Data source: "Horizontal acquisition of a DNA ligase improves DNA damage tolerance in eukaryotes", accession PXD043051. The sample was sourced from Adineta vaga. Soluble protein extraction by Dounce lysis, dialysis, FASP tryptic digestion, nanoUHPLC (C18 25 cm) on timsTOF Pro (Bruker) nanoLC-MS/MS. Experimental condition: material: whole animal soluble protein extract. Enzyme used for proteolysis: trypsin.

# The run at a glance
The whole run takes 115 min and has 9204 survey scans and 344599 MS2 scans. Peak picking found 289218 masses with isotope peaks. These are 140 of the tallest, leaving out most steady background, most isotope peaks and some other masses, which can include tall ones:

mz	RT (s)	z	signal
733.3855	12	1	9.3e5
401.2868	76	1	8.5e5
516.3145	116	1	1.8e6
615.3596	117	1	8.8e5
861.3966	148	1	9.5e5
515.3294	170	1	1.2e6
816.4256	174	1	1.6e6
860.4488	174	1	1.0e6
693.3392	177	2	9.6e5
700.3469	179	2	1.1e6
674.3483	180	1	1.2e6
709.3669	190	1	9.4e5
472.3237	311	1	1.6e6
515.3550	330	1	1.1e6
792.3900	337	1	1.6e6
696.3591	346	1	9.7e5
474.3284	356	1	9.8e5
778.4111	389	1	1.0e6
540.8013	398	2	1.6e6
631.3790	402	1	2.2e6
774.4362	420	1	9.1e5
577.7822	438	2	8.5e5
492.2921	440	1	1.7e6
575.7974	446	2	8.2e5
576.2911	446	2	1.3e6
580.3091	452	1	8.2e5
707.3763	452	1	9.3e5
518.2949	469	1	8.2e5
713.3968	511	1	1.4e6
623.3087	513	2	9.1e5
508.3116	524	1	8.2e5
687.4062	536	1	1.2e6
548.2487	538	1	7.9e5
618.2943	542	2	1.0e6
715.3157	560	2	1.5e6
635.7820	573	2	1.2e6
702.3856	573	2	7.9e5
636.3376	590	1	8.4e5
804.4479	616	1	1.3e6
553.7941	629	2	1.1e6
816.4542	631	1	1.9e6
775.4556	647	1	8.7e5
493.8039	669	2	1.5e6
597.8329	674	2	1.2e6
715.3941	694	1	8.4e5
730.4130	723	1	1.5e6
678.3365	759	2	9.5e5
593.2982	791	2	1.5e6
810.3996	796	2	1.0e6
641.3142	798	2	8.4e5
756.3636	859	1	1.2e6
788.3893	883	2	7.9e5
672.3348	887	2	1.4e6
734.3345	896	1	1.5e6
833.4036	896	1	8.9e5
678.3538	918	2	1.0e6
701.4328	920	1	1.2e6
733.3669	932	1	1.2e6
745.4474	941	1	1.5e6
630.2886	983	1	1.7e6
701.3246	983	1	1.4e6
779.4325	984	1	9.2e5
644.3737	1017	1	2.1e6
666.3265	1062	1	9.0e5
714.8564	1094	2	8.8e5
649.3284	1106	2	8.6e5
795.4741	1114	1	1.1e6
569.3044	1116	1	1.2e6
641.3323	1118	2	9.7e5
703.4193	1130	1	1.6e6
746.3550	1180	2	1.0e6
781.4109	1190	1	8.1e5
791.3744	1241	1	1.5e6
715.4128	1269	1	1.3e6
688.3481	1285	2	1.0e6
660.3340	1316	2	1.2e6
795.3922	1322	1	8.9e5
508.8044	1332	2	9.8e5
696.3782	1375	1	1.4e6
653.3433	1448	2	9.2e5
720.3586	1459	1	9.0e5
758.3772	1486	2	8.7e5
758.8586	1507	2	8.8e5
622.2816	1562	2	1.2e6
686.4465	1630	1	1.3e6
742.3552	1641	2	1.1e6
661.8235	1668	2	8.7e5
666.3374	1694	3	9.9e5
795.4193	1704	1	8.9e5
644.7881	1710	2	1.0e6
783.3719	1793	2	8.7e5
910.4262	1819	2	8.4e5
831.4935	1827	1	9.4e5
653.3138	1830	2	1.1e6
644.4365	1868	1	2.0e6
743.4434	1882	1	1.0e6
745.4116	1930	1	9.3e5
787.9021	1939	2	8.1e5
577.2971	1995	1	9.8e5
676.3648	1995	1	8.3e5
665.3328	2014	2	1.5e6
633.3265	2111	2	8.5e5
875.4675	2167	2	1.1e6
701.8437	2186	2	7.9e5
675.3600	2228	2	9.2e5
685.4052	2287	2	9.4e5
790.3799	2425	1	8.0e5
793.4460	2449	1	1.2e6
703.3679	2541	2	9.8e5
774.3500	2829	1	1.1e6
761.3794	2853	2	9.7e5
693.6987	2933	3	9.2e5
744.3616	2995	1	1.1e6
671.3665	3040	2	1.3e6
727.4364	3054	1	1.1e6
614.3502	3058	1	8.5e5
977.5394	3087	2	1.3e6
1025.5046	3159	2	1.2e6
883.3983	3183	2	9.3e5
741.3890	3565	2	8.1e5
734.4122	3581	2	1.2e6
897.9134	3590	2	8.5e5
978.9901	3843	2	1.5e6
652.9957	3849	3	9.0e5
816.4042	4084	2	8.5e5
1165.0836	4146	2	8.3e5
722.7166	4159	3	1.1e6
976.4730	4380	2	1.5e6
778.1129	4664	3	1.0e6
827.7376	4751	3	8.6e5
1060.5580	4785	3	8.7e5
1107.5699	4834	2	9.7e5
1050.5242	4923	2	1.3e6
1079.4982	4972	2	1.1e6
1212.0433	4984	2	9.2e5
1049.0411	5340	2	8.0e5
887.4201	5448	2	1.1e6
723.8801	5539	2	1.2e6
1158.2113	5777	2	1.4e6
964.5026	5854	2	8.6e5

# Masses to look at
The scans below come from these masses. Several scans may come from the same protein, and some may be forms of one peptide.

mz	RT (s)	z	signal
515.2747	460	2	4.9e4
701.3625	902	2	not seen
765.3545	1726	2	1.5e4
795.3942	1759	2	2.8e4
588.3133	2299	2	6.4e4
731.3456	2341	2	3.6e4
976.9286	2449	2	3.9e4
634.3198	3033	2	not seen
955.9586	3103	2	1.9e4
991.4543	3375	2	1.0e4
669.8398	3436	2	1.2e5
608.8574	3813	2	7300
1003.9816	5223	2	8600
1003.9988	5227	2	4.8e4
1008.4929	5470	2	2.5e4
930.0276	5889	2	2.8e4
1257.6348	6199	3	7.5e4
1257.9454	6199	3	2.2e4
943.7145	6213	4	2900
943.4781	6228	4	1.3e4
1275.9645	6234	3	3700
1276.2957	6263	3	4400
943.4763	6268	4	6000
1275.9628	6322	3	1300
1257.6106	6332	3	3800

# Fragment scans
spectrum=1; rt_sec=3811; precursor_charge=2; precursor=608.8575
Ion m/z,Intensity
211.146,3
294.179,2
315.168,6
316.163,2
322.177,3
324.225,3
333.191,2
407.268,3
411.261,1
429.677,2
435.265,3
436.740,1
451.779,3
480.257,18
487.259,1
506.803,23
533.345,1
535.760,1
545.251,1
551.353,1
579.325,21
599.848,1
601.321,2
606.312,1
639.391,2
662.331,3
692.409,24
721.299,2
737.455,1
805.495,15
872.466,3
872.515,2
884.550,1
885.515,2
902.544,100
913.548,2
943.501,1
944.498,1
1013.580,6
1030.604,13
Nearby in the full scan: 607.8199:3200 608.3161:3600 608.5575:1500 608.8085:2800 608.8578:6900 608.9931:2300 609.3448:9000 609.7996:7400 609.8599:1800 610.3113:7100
Match: SVQPLLVFSAR, 99%
Annotated peaks:
902.544,y(8)
692.409,y(6)
506.803,y(9)-H2O^2
579.325,y(5)
480.257,y(4)
805.495,y(7)
1030.604,y(9)
315.168,b(3)
1013.580,y(9)-NH3
451.779,y(8)^2
211.146,int(PL)
885.515,y(8)-NH3
333.191,y(3)
316.163,y(3)-NH3
599.848,prec-H2O^2
737.455,b(7)

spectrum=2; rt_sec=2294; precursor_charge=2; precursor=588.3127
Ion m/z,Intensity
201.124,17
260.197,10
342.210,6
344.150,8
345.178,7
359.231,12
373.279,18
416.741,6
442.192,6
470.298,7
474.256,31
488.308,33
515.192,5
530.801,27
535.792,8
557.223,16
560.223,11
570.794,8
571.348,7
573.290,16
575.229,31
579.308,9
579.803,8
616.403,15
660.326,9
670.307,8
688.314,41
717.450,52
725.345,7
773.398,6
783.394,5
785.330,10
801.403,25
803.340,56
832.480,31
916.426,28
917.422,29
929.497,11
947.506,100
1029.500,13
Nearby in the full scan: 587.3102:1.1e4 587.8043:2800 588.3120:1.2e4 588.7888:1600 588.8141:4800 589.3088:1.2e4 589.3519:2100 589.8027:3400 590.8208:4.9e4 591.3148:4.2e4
Match: DLDDTKDILK, 99%
Annotated peaks:
947.506,y(8)
803.340,b(7)
717.450,y(6)
688.314,b(6)
488.308,y(4)
832.480,y(7)
474.256,y(8)^2
917.422,b(8) isotope
916.426,b(8)
530.801,y(9)^2
373.279,y(3)
201.124,a(2)
616.403,y(5)
1029.500,b(9)
359.231,y(6)^2
560.223,b(5)
929.497,y(8)-H2O
785.330,b(7)-H2O
260.197,y(2)
579.308,prec-H2O^2
670.307,b(6)-H2O
579.803,prec-NH3^2
344.150,b(3)
345.178,int(DTK)
470.298,y(4)-H2O
416.741,y(7)^2

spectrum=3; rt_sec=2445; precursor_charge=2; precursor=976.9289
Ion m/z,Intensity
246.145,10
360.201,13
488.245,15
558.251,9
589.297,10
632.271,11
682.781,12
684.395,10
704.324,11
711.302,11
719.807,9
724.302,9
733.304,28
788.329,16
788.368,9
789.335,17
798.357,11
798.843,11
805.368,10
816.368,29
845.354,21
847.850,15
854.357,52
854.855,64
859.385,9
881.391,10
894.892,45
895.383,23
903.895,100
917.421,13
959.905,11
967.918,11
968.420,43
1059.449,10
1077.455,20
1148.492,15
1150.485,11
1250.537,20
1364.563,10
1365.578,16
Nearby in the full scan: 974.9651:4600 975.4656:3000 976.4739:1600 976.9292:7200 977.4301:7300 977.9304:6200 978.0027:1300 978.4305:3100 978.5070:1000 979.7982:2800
Match: EIYC[+57.0215]HLTC[+57.0215]ATDTQNVQ, 99%
Annotated peaks:
903.895,b(15)^2
854.855,b(14)^2 isotope
854.357,b(14)^2
894.892,b(15)-H2O^2
968.420,prec-NH3^2
816.368,b(6)
733.304,b(12)^2
895.383,b(15)-NH3^2
845.354,b(14)-H2O^2
1077.455,b(8)
1365.578,b(11) isotope
788.329,y(7)-NH3
1148.492,b(9)
488.245,y(4)
917.421,b(7)
682.781,b(11)^2
704.324,y(6)
798.357,b(6)-H2O
967.918,prec-H2O^2
1364.563,b(11)
1059.449,b(8)-H2O
805.368,y(7)
589.297,y(5)
246.145,y(2)
724.302,b(12)-H2O^2
859.385,y(8)-NH3

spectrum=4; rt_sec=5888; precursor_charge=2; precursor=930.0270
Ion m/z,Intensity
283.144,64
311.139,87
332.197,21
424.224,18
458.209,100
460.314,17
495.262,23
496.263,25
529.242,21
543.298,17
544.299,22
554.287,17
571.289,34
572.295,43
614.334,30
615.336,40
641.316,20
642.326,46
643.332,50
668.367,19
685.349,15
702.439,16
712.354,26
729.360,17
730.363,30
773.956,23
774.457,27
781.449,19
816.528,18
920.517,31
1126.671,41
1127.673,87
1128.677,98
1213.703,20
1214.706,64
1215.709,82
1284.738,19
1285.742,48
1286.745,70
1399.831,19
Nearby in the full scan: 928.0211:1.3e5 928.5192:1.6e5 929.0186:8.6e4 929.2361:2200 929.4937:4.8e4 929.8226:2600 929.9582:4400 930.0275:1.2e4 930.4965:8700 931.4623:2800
Match: FYFLASSDLIELLVTK, 90%
Annotated peaks:
458.209,b(3)
311.139,b(2)
283.144,a(2)
642.326,b(5)
571.289,b(4)
614.334,a(5)
495.262,int(YFLA)
332.197,int(FLA)
424.224,int(YFL)
543.298,a(4)
729.360,b(6)
460.314,y(4)
702.439,y(6)

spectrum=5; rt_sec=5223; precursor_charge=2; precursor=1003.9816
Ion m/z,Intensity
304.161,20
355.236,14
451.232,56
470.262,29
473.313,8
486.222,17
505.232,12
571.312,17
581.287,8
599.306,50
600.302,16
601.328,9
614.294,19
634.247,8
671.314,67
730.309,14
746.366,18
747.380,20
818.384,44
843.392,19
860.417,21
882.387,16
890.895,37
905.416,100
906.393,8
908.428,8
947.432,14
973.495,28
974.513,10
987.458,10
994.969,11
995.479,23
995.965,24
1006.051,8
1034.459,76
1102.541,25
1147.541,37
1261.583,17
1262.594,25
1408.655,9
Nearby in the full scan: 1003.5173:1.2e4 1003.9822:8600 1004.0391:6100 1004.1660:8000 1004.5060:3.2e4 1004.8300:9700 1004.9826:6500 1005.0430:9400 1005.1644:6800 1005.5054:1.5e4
Match: no peptide assigned

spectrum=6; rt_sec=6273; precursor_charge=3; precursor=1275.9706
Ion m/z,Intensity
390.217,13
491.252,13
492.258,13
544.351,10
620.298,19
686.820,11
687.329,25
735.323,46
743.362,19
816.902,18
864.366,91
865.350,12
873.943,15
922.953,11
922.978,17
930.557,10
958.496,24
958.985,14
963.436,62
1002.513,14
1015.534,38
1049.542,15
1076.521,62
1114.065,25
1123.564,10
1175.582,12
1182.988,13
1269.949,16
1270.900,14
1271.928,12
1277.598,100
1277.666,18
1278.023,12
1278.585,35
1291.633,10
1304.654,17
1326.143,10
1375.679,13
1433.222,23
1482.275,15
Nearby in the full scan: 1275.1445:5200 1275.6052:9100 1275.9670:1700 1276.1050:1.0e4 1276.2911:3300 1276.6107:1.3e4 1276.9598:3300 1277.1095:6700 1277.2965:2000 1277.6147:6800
Match: WIHC[+57.0215]FEDVTAIIFIVALSEYDQVLVEDETTNR, 90%
Annotated peaks:
864.366,y(7)
1076.521,y(9)
963.436,y(8)
735.323,y(6)
1114.065,b(19)-H2O^2
958.496,b(16)^2
620.298,y(5)
743.362,b(12)^2
816.902,b(13)^2
922.978,b(15)^2
1269.949,prec-H2O^3
1049.542,b(18)-H2O^2
1375.679,b(23)^2
491.252,y(4)
1175.582,y(10)
686.820,b(11)^2
1326.143,b(22)^2

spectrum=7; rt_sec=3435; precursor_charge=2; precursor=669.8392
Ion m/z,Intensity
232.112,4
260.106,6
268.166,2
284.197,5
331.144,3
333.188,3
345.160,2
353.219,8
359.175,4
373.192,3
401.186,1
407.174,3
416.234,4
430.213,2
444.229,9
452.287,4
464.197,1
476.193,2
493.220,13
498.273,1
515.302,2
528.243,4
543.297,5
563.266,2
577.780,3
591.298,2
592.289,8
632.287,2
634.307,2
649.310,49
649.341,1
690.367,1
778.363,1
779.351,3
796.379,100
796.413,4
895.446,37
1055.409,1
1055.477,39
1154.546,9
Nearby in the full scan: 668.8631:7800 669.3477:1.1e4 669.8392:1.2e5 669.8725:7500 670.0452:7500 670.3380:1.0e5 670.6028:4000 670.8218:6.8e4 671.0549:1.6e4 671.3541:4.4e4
Match: ALVC[+57.0215]VFGVC[+57.0215]ASR, 99%
Annotated peaks:
796.379,y(7)
649.310,y(6)
1055.477,y(9)
895.446,y(8)
493.220,y(4)
444.229,b(4)
1154.546,y(10)
592.289,y(5)
260.106,int(VC[+57.0215])
284.197,b(3)
543.297,b(5)
528.243,y(9)^2
232.112,int(VC[+57.0215]-CO)
416.234,a(4)
359.175,int(VC[+57.0215]V)
331.144,int(VC[+57.0215]A)
779.351,y(7)-NH3
373.192,int(LVC[+57.0215])
577.780,y(10)^2
333.188,y(3)
407.174,int(C[+57.0215]VF)
515.302,a(5)
476.193,y(4)-NH3
632.287,y(6)-NH3
464.197,int(C[+57.0215]VFG)
778.363,y(7)-H2O
690.367,b(6)

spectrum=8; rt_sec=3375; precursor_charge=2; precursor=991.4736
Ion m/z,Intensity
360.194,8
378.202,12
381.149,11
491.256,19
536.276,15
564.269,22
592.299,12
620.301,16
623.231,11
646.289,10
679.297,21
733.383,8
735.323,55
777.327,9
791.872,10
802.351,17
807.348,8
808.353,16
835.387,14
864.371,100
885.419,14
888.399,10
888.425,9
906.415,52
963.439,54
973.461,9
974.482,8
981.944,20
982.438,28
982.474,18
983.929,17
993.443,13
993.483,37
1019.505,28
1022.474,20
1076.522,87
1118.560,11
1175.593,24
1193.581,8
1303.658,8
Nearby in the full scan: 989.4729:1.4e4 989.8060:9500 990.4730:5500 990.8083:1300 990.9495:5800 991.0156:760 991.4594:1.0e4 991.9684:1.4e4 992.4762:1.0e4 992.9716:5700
Against scan 6, the neutral mass is about 1843.96 Da lighter. Recurring here: that scan's y(4), y(5), y(6), y(7), y(8), y(9) and y(10).
Match: ALSEYDQVLVEDETTNR, 99%
Annotated peaks:
864.371,y(7)
1076.522,y(9)
735.323,y(6)
963.439,y(8)
906.415,b(8)
1019.505,b(9)
1175.593,y(10)
564.269,b(5)
679.297,b(6)
491.256,y(4)
982.474,prec-H2O^2
620.301,y(5)
1118.560,b(10)
888.399,b(8)-H2O
1303.658,y(11)
807.348,b(7)

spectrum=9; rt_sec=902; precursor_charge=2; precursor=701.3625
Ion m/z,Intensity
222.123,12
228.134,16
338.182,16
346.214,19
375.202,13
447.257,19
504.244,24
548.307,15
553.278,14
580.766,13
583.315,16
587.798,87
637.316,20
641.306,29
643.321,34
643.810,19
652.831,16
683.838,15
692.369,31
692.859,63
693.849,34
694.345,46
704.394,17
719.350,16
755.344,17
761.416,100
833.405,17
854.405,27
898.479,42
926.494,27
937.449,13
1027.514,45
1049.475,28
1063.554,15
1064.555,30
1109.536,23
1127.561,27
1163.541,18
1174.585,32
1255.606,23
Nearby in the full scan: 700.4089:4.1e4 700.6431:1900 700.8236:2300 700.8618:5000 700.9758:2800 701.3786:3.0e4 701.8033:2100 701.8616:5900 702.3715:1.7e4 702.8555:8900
Match: VQFEHGGVTTAQK, 99%
Annotated peaks:
761.416,y(8)
587.798,y(11)^2
1027.514,y(10)
898.479,y(9)
643.321,y(12)-NH3^2
1174.585,y(11)
641.306,b(5)
854.405,b(8)
1127.561,b(11)
504.244,b(4)
1255.606,b(12)
1109.536,b(11)-H2O
346.214,y(3)
447.257,y(4)
704.394,y(7)
755.344,b(7)
228.134,b(2)
548.307,y(5)
375.202,b(3)
937.449,b(9)-H2O

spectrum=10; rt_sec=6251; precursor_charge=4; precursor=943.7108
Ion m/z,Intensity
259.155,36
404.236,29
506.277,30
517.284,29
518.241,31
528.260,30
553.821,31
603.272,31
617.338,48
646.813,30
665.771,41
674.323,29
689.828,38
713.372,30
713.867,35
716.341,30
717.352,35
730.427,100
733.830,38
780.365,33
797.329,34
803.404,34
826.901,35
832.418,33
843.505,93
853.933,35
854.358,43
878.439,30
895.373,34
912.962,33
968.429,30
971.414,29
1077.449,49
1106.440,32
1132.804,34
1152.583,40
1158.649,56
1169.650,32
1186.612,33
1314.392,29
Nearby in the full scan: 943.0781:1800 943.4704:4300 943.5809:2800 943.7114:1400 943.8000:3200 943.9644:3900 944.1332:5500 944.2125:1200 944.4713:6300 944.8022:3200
Match: EIYC[+57.0215]HLTC[+57.0215]ATDTENVQFVFDAVTDVIITNNLR, 45% or EIYC[+57.0215]HLTC[+57.0215]ATDTQNVQFVFDAVTDVIITNNLR via the M+1 peak, 15% or anything else, 40%
Another sequence also explains some of the peaks.
Annotated peaks for the first candidate:
730.427,y(6)
843.505,y(7)
1158.649,y(10)
1077.449,b(8)
617.338,y(5)
895.373,b(15)-H2O^2
968.429,b(16)^2

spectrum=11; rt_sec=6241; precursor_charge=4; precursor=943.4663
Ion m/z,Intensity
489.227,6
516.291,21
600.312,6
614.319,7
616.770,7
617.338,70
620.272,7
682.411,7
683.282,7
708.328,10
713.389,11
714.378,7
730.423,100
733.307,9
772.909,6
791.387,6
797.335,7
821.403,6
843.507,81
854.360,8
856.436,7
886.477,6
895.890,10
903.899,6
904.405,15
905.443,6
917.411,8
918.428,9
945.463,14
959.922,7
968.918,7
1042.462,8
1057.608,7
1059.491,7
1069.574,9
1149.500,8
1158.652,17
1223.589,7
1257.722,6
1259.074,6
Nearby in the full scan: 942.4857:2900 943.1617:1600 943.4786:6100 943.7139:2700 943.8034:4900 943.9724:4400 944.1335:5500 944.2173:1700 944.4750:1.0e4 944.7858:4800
Relative to scan 3, the neutral mass is about 1817.99 Da heavier. The peaks in common include that scan's b(7), b(12)^2, b(14)^2 and b(15)^2.
Match: EIYC[+57.0215]HLTC[+57.0215]ATDTQNVQFVFDAVTDVIITNNLR, 90%
Annotated peaks:
730.423,y(6)
843.507,y(7)
617.338,y(5)
516.291,y(4)
1158.652,y(10)
713.389,y(6)-NH3
733.307,b(12)^2
854.360,b(14)^2
917.411,b(7)
797.335,b(13)^2
1057.608,y(9)
903.899,b(15)^2
600.312,y(5)-NH3
1257.722,y(11)

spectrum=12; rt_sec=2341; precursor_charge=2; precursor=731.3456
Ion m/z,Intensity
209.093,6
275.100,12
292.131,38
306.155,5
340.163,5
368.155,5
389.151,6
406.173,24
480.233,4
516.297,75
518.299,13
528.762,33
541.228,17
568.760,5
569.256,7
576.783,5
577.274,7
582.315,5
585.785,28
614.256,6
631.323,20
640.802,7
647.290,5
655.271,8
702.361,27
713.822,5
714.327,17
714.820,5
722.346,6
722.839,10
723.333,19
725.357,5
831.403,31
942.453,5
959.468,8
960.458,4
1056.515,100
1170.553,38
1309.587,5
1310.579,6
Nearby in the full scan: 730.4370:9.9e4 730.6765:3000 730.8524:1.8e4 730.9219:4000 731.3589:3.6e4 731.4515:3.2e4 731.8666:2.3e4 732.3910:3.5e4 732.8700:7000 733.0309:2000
Match: YQNPQEADPLMR, 99%
Annotated peaks:
1056.515,y(9)
516.297,y(4)
292.131,b(2)
1170.553,y(10)
528.762,y(9)^2
831.403,y(7)
585.785,y(10)^2
702.361,y(6)
406.173,b(3)
631.323,y(5)
541.228,int(PQEAD)
275.100,b(2)-NH3
959.468,y(8)
640.802,y(11)-H2O^2
577.274,y(10)-NH3^2
722.346,prec-H2O^2
614.256,b(5)-NH3
576.783,y(10)-H2O^2
340.163,int(QNP)
480.233,y(8)^2

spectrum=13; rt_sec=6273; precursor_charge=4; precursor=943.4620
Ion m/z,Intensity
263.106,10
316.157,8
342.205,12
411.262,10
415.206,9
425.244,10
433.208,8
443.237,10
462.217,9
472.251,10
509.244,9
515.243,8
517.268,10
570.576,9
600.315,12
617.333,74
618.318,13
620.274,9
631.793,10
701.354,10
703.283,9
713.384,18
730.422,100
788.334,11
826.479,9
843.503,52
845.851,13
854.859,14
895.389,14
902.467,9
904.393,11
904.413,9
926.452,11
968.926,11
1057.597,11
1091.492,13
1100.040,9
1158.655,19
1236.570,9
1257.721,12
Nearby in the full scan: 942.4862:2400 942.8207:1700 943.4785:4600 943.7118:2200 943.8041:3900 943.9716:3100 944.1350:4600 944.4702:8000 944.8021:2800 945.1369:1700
The same precursor as scan 11. Shared peaks include that scan's y(5), y(6), y(7), y(9), y(10) and y(11).
Match: EIYC[+57.0215]HLTC[+57.0215]ATDTQNVQFVFDAVTDVIITNNLR, 60% or anything else, 40%
Annotated peaks:
730.422,y(6)
617.333,y(5)
843.503,y(7)
1158.655,y(10)
713.384,y(6)-NH3
895.389,b(15)-NH3^2
845.851,b(14)-NH3^2
600.315,y(5)-NH3
1257.721,y(11)
1057.597,y(9)
788.334,b(13)-H2O^2
703.283,b(5)
826.479,y(7)-NH3
433.208,int(VFDA)

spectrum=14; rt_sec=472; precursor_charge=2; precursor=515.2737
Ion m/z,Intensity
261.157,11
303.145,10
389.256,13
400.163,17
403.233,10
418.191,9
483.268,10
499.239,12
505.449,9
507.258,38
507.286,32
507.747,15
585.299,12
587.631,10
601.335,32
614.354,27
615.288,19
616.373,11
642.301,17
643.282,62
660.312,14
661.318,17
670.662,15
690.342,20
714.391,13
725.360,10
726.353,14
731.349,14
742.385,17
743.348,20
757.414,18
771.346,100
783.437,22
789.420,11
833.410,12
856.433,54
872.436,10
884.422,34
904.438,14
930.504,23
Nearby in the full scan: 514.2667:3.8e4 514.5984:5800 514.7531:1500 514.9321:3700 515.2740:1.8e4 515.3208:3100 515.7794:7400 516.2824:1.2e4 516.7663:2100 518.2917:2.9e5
Match: unidentified

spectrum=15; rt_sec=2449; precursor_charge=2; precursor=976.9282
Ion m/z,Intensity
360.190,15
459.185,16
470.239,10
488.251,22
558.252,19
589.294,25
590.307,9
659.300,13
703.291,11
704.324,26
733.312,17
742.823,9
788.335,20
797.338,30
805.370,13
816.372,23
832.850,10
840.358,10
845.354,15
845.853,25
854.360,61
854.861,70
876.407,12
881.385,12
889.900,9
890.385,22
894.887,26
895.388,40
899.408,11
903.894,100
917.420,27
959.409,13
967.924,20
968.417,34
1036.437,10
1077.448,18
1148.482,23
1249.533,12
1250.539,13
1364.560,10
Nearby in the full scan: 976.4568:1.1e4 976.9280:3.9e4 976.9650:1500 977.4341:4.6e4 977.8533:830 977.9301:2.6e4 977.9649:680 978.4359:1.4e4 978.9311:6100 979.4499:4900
Same precursor as scan 3 and at about the same time. Shared peaks include that scan's b(11), b(12)^2, b(14)^2, b(15)^2, y(4), y(5), y(6) and y(7).
Match: EIYC[+57.0215]HLTC[+57.0215]ATDTQNVQ, 99%
Annotated peaks:
903.894,b(15)^2
854.861,b(14)^2 isotope
854.360,b(14)^2
895.388,b(15)-NH3^2
968.417,prec-NH3^2
797.338,b(13)^2
917.420,b(7)
894.887,b(15)-H2O^2
704.324,y(6)
589.294,y(5)
845.853,b(14)-NH3^2
1148.482,b(9)
816.372,b(6)
488.251,y(4)
967.924,prec-H2O^2
788.335,y(7)-NH3
1077.448,b(8)
733.312,b(12)^2
459.185,int(DTQN)
845.354,b(14)-H2O^2
360.190,y(3)
805.370,y(7)
1250.539,b(10) isotope
1249.533,b(10)
876.407,y(8)
899.408,b(7)-H2O
703.291,b(5)
470.239,y(4)-H2O
1036.437,y(9)
1364.560,b(11)

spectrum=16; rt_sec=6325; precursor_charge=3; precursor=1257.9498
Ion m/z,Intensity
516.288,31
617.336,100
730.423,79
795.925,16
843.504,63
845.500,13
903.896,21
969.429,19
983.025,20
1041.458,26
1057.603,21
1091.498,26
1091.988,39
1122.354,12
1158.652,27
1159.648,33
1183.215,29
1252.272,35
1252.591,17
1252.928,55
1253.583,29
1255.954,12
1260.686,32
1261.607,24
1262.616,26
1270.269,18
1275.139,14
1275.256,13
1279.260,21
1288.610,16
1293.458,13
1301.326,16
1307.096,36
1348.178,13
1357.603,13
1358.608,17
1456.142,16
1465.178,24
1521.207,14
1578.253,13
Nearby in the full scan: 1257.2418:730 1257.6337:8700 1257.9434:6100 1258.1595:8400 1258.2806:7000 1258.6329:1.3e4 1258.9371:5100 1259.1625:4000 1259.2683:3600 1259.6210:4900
Match: EIYC[+57.0215]HLTC[+57.0215]ATDTQNVQFVFDAVTDVIITNNLR via the M+1 peak, 85% or EIYC[+57.0215]HLTC[+57.0215]ATDTENVQFVFDAVTDVIITNNLR, 5%
Another sequence also explains some of the peaks.
Annotated peaks for the first candidate:
617.336,y(5)
730.423,y(6)
843.504,y(7)
1307.096,b(22)^2
1159.648,y(10) isotope
516.288,y(4)
1158.652,y(10)
1041.458,b(17)^2
903.896,b(15)^2
1057.603,y(9)
983.025,y(17)^2
795.925,y(14)^2
1456.142,b(25)-NH3^2
1521.207,b(26)^2
1357.603,b(23)^2

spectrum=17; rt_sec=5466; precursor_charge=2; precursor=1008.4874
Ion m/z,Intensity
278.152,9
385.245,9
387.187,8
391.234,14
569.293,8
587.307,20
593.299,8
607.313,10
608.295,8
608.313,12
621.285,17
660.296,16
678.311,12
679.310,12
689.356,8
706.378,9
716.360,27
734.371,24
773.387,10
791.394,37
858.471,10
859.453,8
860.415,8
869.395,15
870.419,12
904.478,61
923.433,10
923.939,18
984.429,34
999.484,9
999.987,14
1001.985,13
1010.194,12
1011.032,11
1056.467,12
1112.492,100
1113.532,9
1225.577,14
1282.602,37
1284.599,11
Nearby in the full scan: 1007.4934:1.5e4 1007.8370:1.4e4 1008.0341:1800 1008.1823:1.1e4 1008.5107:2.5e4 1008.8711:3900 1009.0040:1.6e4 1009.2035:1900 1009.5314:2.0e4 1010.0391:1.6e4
Match: GIITDSFGIGADFDSEIMK, 99%
Annotated peaks:
1112.492,y(10)
904.478,b(9)
791.394,b(8)
1282.602,y(12)
984.429,y(8)
716.360,b(7)-H2O
734.371,b(7)
587.307,b(6)
923.939,y(17)^2 isotope
391.234,y(3)
1225.577,y(11)
999.987,prec-H2O^2 isotope
923.433,y(17)^2
773.387,b(8)-H2O
607.313,y(5)
706.378,a(7)
999.484,prec-H2O^2
278.152,y(2)
385.245,b(4)
569.293,b(6)-H2O

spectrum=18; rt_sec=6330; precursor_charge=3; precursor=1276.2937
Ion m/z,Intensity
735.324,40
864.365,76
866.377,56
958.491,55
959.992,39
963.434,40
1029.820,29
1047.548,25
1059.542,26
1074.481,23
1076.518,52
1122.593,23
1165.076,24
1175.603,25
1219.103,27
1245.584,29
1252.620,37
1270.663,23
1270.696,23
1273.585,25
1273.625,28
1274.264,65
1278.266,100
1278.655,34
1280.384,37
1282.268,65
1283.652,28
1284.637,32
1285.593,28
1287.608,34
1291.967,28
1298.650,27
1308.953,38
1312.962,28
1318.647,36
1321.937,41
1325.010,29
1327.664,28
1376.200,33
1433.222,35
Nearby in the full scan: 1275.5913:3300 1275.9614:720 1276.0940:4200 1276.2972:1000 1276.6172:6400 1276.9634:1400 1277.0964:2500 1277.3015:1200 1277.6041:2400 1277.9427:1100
Match: WIHC[+57.0215]FEDVTAIIFIVALSEYDQVLVEDETTNR via the M+1 peak, 45% or WIHC[+57.0215]FEDVTAIIFIVALSEYDQ[+0.9840]VLVEDETTNR, 15% or anything else, 40%
Deamidation and a 13C precursor both add about 1 Da.
Annotated peaks for the first candidate:
864.365,y(7)
958.491,b(16)^2
1076.518,y(9)
735.324,y(6)
963.434,y(8)
1219.103,y(21)-NH3^2

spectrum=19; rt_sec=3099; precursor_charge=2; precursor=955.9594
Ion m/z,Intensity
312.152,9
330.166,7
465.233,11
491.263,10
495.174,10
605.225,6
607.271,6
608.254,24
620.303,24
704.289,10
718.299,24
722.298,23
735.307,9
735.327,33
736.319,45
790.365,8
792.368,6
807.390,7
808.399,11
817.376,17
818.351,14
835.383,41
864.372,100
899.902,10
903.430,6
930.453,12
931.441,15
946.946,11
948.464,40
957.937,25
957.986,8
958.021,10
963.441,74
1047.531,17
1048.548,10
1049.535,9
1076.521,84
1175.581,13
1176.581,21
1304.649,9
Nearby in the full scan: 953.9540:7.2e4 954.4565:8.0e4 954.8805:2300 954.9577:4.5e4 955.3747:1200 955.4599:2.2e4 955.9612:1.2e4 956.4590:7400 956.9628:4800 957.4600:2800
Against scan 8, this peptide measures about 71.03 Da lighter. Shared peaks include scan 8's y(4), y(5), y(6), y(7), y(8), y(9) and y(10). Moved by the same mass: scan 8's b(6) to 608.254 (b(5) here), b(7) to 736.319 (b(6) here), b(8) to 835.383 (b(7) here), b(9) to 948.464 (b(8) here), b(10) to 1047.531 (b(9) here).
Match: LSEYDQVLVEDETTNR, 99%
Annotated peaks:
864.372,y(7)
1076.521,y(9)
963.441,y(8)
736.319,b(6)
835.383,b(7)
948.464,b(8)
735.327,y(6)
718.299,b(6)-H2O
620.303,y(5)
608.254,b(5)
1176.581,b(10)
1047.531,b(9)
817.376,b(7)-H2O
931.441,b(8)-NH3
818.351,b(7)-NH3
1175.581,y(10)
930.453,b(8)-H2O
946.946,prec-H2O^2
495.174,int(SEYD)
491.263,y(4)
312.152,b(3)-H2O
807.390,a(7)
330.166,b(3)

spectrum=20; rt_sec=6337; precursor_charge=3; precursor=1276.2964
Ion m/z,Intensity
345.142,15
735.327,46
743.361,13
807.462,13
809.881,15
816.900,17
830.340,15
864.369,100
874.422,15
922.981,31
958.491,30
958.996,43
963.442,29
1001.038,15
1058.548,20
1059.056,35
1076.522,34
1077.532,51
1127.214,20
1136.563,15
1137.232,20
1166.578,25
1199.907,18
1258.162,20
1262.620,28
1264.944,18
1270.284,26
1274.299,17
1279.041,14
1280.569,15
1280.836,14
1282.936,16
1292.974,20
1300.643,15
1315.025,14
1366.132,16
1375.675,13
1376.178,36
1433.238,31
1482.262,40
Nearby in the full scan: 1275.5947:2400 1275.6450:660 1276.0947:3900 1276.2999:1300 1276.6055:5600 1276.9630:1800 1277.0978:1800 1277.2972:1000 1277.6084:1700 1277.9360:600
Match: WIHC[+57.0215]FEDVTAIIFIVALSEYDQVLVEDETTNR via the M+1 peak, 85% or anything else, 15%
Annotated peaks:
864.369,y(7)
1077.532,y(9) isotope
735.327,y(6)
958.996,b(16)^2 isotope
1376.178,b(23)^2 isotope
1059.056,b(18)^2 isotope
1076.522,y(9)
922.981,b(15)^2
958.491,b(16)^2
963.442,y(8)
1270.284,prec-NH3^3
1058.548,b(18)^2
816.900,b(13)^2
743.361,b(12)^2
1375.675,b(23)^2

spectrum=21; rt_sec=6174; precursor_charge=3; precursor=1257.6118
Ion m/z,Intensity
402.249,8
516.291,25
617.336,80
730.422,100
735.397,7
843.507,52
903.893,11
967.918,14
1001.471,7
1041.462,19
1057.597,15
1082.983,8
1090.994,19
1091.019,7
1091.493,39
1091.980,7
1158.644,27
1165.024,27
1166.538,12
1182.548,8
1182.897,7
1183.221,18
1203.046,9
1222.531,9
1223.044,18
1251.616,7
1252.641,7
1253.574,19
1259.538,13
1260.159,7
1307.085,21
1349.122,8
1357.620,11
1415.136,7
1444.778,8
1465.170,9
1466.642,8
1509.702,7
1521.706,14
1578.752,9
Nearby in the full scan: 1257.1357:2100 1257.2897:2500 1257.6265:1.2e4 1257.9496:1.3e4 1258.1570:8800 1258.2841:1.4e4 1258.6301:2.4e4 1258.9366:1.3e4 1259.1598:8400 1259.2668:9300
The same neutral mass as scan 11, in a different charge state. The peaks in common include scan 11's b(15)^2, y(4), y(5), y(6), y(7), y(9) and y(10).
Match: EIYC[+57.0215]HLTC[+57.0215]ATDTQNVQFVFDAVTDVIITNNLR, 90%
Annotated peaks:
730.422,y(6)
617.336,y(5)
843.507,y(7)
1091.493,b(18)^2 isotope
1158.644,y(10)
516.291,y(4)
1307.085,b(22)^2
1041.462,b(17)^2
1090.994,b(18)^2
1057.597,y(9)
967.918,b(16)^2
1357.620,b(23)^2
903.893,b(15)^2
402.249,y(3)
1349.122,b(23)-NH3^2
1251.616,prec-H2O^3
1252.641,y(22)-H2O^2
1415.136,b(24)^2

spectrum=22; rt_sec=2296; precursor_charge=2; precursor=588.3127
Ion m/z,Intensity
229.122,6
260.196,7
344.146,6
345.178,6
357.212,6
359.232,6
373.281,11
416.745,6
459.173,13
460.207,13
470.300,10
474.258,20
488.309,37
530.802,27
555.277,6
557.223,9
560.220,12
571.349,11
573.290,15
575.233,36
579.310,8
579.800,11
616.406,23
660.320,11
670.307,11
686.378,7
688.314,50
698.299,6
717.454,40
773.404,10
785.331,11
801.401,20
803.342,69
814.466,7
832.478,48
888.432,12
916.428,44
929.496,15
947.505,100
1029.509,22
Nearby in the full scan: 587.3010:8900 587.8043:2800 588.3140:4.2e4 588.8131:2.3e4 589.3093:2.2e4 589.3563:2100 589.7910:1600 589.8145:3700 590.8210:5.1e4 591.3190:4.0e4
Same precursor as scan 2 and at about the same time. Shared peaks include that scan's y(5), y(6), y(6)^2, y(7), y(7)^2, y(8), y(8)^2 and y(9)^2.
Match: DLDDTKDILK, 99%
Annotated peaks:
947.505,y(8)
803.342,b(7)
688.314,b(6)
832.478,y(7)
916.428,b(8)
717.454,y(6)
488.309,y(4)
530.802,y(9)^2
616.406,y(5)
1029.509,b(9)
474.258,y(8)^2
929.496,y(8)-H2O
459.173,b(4)
460.207,int(DDTK)
888.432,a(8)
560.220,b(5)
660.320,a(6)
670.307,b(6)-H2O
785.331,b(7)-H2O
373.281,y(3)
579.800,prec-NH3^2
470.300,y(4)-H2O
579.310,prec-H2O^2
260.196,y(2)
814.466,y(7)-H2O
416.745,y(7)^2
345.178,int(DTK)
344.146,b(3)
359.232,y(6)^2
357.212,int(KDI)
229.122,b(2)

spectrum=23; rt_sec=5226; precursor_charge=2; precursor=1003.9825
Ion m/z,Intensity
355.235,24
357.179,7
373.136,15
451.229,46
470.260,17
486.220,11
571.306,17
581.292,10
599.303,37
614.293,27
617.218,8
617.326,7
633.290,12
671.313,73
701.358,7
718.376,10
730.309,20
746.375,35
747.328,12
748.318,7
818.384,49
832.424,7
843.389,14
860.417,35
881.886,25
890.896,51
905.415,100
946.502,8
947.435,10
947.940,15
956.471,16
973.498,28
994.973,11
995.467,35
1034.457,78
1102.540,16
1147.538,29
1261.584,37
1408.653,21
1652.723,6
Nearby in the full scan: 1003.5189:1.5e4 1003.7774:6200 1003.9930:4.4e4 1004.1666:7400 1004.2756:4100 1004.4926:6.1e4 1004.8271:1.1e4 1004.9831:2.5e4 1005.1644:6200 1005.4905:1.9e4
Match: unassigned

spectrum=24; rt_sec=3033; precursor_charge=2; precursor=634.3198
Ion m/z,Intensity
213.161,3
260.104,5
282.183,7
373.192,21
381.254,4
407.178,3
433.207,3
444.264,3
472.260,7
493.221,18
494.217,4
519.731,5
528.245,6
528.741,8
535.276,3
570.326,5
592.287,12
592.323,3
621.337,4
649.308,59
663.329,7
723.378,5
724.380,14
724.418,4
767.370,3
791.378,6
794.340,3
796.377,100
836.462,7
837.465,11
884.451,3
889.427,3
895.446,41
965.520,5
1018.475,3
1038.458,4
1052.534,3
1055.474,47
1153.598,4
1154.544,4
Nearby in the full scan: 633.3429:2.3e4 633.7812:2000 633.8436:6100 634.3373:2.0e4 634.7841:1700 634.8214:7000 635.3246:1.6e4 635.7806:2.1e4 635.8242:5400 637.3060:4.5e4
Compared with scan 7, this peptide measures about 71.04 Da lighter. Shared peaks include scan 7's y(4), y(5), y(6), y(7), y(8), y(9), y(9)^2 and y(10). Moved by the same mass: that scan's b(3) to 213.161 (b(2) here), b(4) to 373.192 (b(3) here), b(5) to 472.260 (b(4) here).
Match: LVC[+57.0215]VFGVC[+57.0215]ASR, 99%
Annotated peaks:
796.377,y(7)
649.308,y(6)
1055.474,y(9)
895.446,y(8)
373.192,b(3)
493.221,y(4)
592.287,y(5)
472.260,b(4)
528.245,y(9)^2
519.731,y(9)-NH3^2
260.104,int(VC[+57.0215])
1038.458,y(9)-NH3
1154.544,y(10)
444.264,a(4)
407.178,int(C[+57.0215]VF)
213.161,b(2)

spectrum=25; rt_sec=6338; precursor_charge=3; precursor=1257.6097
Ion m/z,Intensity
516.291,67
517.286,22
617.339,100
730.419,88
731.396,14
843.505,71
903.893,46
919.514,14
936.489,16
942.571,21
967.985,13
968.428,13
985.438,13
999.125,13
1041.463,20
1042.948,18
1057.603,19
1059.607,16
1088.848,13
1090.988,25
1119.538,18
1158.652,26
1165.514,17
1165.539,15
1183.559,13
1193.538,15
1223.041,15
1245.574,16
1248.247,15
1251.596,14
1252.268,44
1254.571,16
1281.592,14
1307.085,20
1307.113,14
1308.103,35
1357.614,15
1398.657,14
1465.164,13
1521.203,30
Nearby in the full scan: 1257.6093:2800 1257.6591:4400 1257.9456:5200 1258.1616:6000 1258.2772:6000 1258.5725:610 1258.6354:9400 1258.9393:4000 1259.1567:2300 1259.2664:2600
Same precursor as scan 21, but 3 min later. The peaks in common include scan 21's b(22)^2, b(23)^2, y(4), y(5), y(6), y(7), y(9) and y(10).
Match: EIYC[+57.0215]HLTC[+57.0215]ATDTQNVQFVFDAVTDVIITNNLR, 90%
Annotated peaks:
617.339,y(5)
730.419,y(6)
843.505,y(7)
516.291,y(4)
903.893,b(15)^2
1521.203,b(26)^2
1158.652,y(10)
1090.988,b(18)^2
942.571,y(8)
1307.085,b(22)^2
1041.463,b(17)^2
1057.603,y(9)
1357.614,b(23)^2
1251.596,prec-H2O^3

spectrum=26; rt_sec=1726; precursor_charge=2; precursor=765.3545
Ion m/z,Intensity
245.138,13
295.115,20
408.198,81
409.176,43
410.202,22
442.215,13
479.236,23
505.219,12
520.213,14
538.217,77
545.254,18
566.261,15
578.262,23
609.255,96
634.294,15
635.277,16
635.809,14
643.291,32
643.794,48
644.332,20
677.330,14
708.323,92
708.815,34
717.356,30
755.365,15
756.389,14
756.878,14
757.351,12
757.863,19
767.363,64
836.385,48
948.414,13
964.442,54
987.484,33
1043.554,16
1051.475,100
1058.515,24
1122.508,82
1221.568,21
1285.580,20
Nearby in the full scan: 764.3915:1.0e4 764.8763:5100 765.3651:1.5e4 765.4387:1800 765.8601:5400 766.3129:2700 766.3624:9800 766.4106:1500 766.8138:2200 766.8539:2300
Match: no reliable match

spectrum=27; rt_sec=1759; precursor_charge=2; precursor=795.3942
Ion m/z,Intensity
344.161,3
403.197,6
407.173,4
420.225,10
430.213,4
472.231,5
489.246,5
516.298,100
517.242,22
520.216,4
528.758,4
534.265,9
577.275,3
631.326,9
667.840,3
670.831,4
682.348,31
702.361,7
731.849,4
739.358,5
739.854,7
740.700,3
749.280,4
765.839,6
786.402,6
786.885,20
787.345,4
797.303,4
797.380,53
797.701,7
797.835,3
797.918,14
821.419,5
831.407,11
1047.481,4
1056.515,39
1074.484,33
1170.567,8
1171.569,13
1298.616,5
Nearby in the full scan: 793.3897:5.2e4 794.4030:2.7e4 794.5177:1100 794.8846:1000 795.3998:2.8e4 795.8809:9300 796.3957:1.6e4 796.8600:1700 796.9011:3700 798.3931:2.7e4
Against scan 12, the neutral mass is about 128.10 Da heavier. Shared peaks include scan 12's y(4), y(6), y(7), y(9), y(9)^2 and y(10). Moved by the same mass: that scan's b(2) to 420.225 (b(3) here), b(3) to 534.265 (b(4) here).
Match: KYQNPQEADPLMR, 99%
Annotated peaks:
516.298,y(4)
1056.515,y(9)
1074.484,b(9)
517.242,b(4)-NH3
786.885,prec-NH3^2
831.407,y(7)
420.225,b(3)
631.326,b(5)
534.265,b(4)
1170.567,y(10)
702.361,y(6)
403.197,b(3)-NH3
1298.616,y(11)
528.758,y(9)^2
577.275,b(10)-H2O^2

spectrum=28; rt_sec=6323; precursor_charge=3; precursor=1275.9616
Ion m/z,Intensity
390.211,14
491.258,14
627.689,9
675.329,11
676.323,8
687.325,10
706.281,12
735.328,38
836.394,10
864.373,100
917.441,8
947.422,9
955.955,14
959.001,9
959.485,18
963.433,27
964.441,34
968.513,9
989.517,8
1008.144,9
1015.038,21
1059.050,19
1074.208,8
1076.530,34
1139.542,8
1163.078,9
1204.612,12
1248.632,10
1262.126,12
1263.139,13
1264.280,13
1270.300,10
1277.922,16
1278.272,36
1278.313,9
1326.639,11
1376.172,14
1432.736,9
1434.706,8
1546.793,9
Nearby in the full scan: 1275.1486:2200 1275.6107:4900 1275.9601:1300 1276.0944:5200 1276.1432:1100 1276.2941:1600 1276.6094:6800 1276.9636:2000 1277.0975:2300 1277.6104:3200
The same precursor as scan 6. Recurring here: that scan's y(4), y(6), y(7), y(8) and y(9).
Match: WIHC[+57.0215]FEDVTAIIFIVALSEYDQVLVEDETTNR, 90%
Annotated peaks:
864.373,y(7)
735.328,y(6)
1076.530,y(9)
963.433,y(8)
1015.038,b(17)^2
491.258,y(4)
390.211,y(3)
955.955,y(16)^2
1262.126,b(21)^2
1204.612,b(20)^2
1270.300,prec-NH3^3

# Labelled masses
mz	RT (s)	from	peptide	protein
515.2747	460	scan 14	unknown	-
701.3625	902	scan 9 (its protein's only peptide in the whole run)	VQFEHGGVTTAQK	Uncharacterized protein (A0A814VHX6) (rests on one peptide)
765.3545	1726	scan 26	unknown	-
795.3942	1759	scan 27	KYQNPQEADPLMR	Uncharacterized protein (A0A813PYU8)
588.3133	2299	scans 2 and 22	DLDDTKDILK	Uncharacterized protein (A0A813PYU8)
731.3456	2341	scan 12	YQNPQEADPLMR	Uncharacterized protein (A0A813PYU8)
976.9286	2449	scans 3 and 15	EIYC[+57.0215]HLTC[+57.0215]ATDTQNVQ	Guanine nucleotide-binding protein G(O) subunit alpha (A0A815PFQ7)
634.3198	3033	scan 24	LVC[+57.0215]VFGVC[+57.0215]ASR	VWFA domain-containing protein (A0A813PC93)
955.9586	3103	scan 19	LSEYDQVLVEDETTNR	Guanine nucleotide-binding protein G(O) subunit alpha (A0A815PFQ7)
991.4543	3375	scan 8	ALSEYDQVLVEDETTNR	Guanine nucleotide-binding protein G(O) subunit alpha (A0A815PFQ7)
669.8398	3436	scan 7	ALVC[+57.0215]VFGVC[+57.0215]ASR	VWFA domain-containing protein (A0A813PC93)
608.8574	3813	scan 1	SVQPLLVFSAR	Uncharacterized protein (A0A813PYU8)
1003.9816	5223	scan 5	unknown	-
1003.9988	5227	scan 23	unknown	-
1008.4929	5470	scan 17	GIITDSFGIGADFDSEIMK	VWFA domain-containing protein (A0A813PC93)
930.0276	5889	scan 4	FYFLASSDLIELLVTK	VWFA domain-containing protein (A0A813PC93)
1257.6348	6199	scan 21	EIYC[+57.0215]HLTC[+57.0215]ATDTQNVQFVFDAVTDVIITNNLR	Guanine nucleotide-binding protein G(O) subunit alpha (A0A815PFQ7)
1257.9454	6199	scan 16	EIYC[+57.0215]HLTC[+57.0215]ATDTQNVQFVFDAVTDVIITNNLR via the M+1 peak	Guanine nucleotide-binding protein G(O) subunit alpha (A0A815PFQ7)
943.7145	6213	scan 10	EIYC[+57.0215]HLTC[+57.0215]ATDTENVQFVFDAVTDVIITNNLR (only a guess)	Guanine nucleotide-binding protein G(O) subunit alpha (A0A815PFQ7) (or a close relative), if the peptide is right
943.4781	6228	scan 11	EIYC[+57.0215]HLTC[+57.0215]ATDTQNVQFVFDAVTDVIITNNLR	Guanine nucleotide-binding protein G(O) subunit alpha (A0A815PFQ7)
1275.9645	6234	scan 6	WIHC[+57.0215]FEDVTAIIFIVALSEYDQVLVEDETTNR	Guanine nucleotide-binding protein G(O) subunit alpha (A0A815PFQ7)
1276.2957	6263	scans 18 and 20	WIHC[+57.0215]FEDVTAIIFIVALSEYDQVLVEDETTNR via the M+1 peak	Guanine nucleotide-binding protein G(O) subunit alpha (A0A815PFQ7)
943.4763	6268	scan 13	EIYC[+57.0215]HLTC[+57.0215]ATDTQNVQFVFDAVTDVIITNNLR (uncertain)	Guanine nucleotide-binding protein G(O) subunit alpha (A0A815PFQ7), if the peptide is right
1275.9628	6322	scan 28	WIHC[+57.0215]FEDVTAIIFIVALSEYDQVLVEDETTNR	Guanine nucleotide-binding protein G(O) subunit alpha (A0A815PFQ7)
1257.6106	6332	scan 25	EIYC[+57.0215]HLTC[+57.0215]ATDTQNVQFVFDAVTDVIITNNLR	Guanine nucleotide-binding protein G(O) subunit alpha (A0A815PFQ7)

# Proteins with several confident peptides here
- Scans 1, 2, 12, 22 and 27: 4 peptides of Uncharacterized protein (XAT740_LOCUS924, A0A813PYU8, Adineta ricciae). These scans cover residues 586-596, 683-695 and 699-708 of its 752 residues.
- Scans 3, 6, 8, 11, 15, 16, 19, 20, 21, 25 and 28: 5 peptides of Guanine nucleotide-binding protein G(O) subunit alpha (EDS130_LOCUS39268, A0A815PFQ7, Adineta ricciae). These scans cover residues 225-256 and 331-362 of its 367 residues. Scans 10, 13 and 18 may belong here too.
- Scans 4, 7, 17 and 24: 4 peptides of VWFA domain-containing protein (XAT740_LOCUS481, A0A813PC93, Adineta ricciae). These scans cover residues 178-196 and 206-233 of its 552 residues.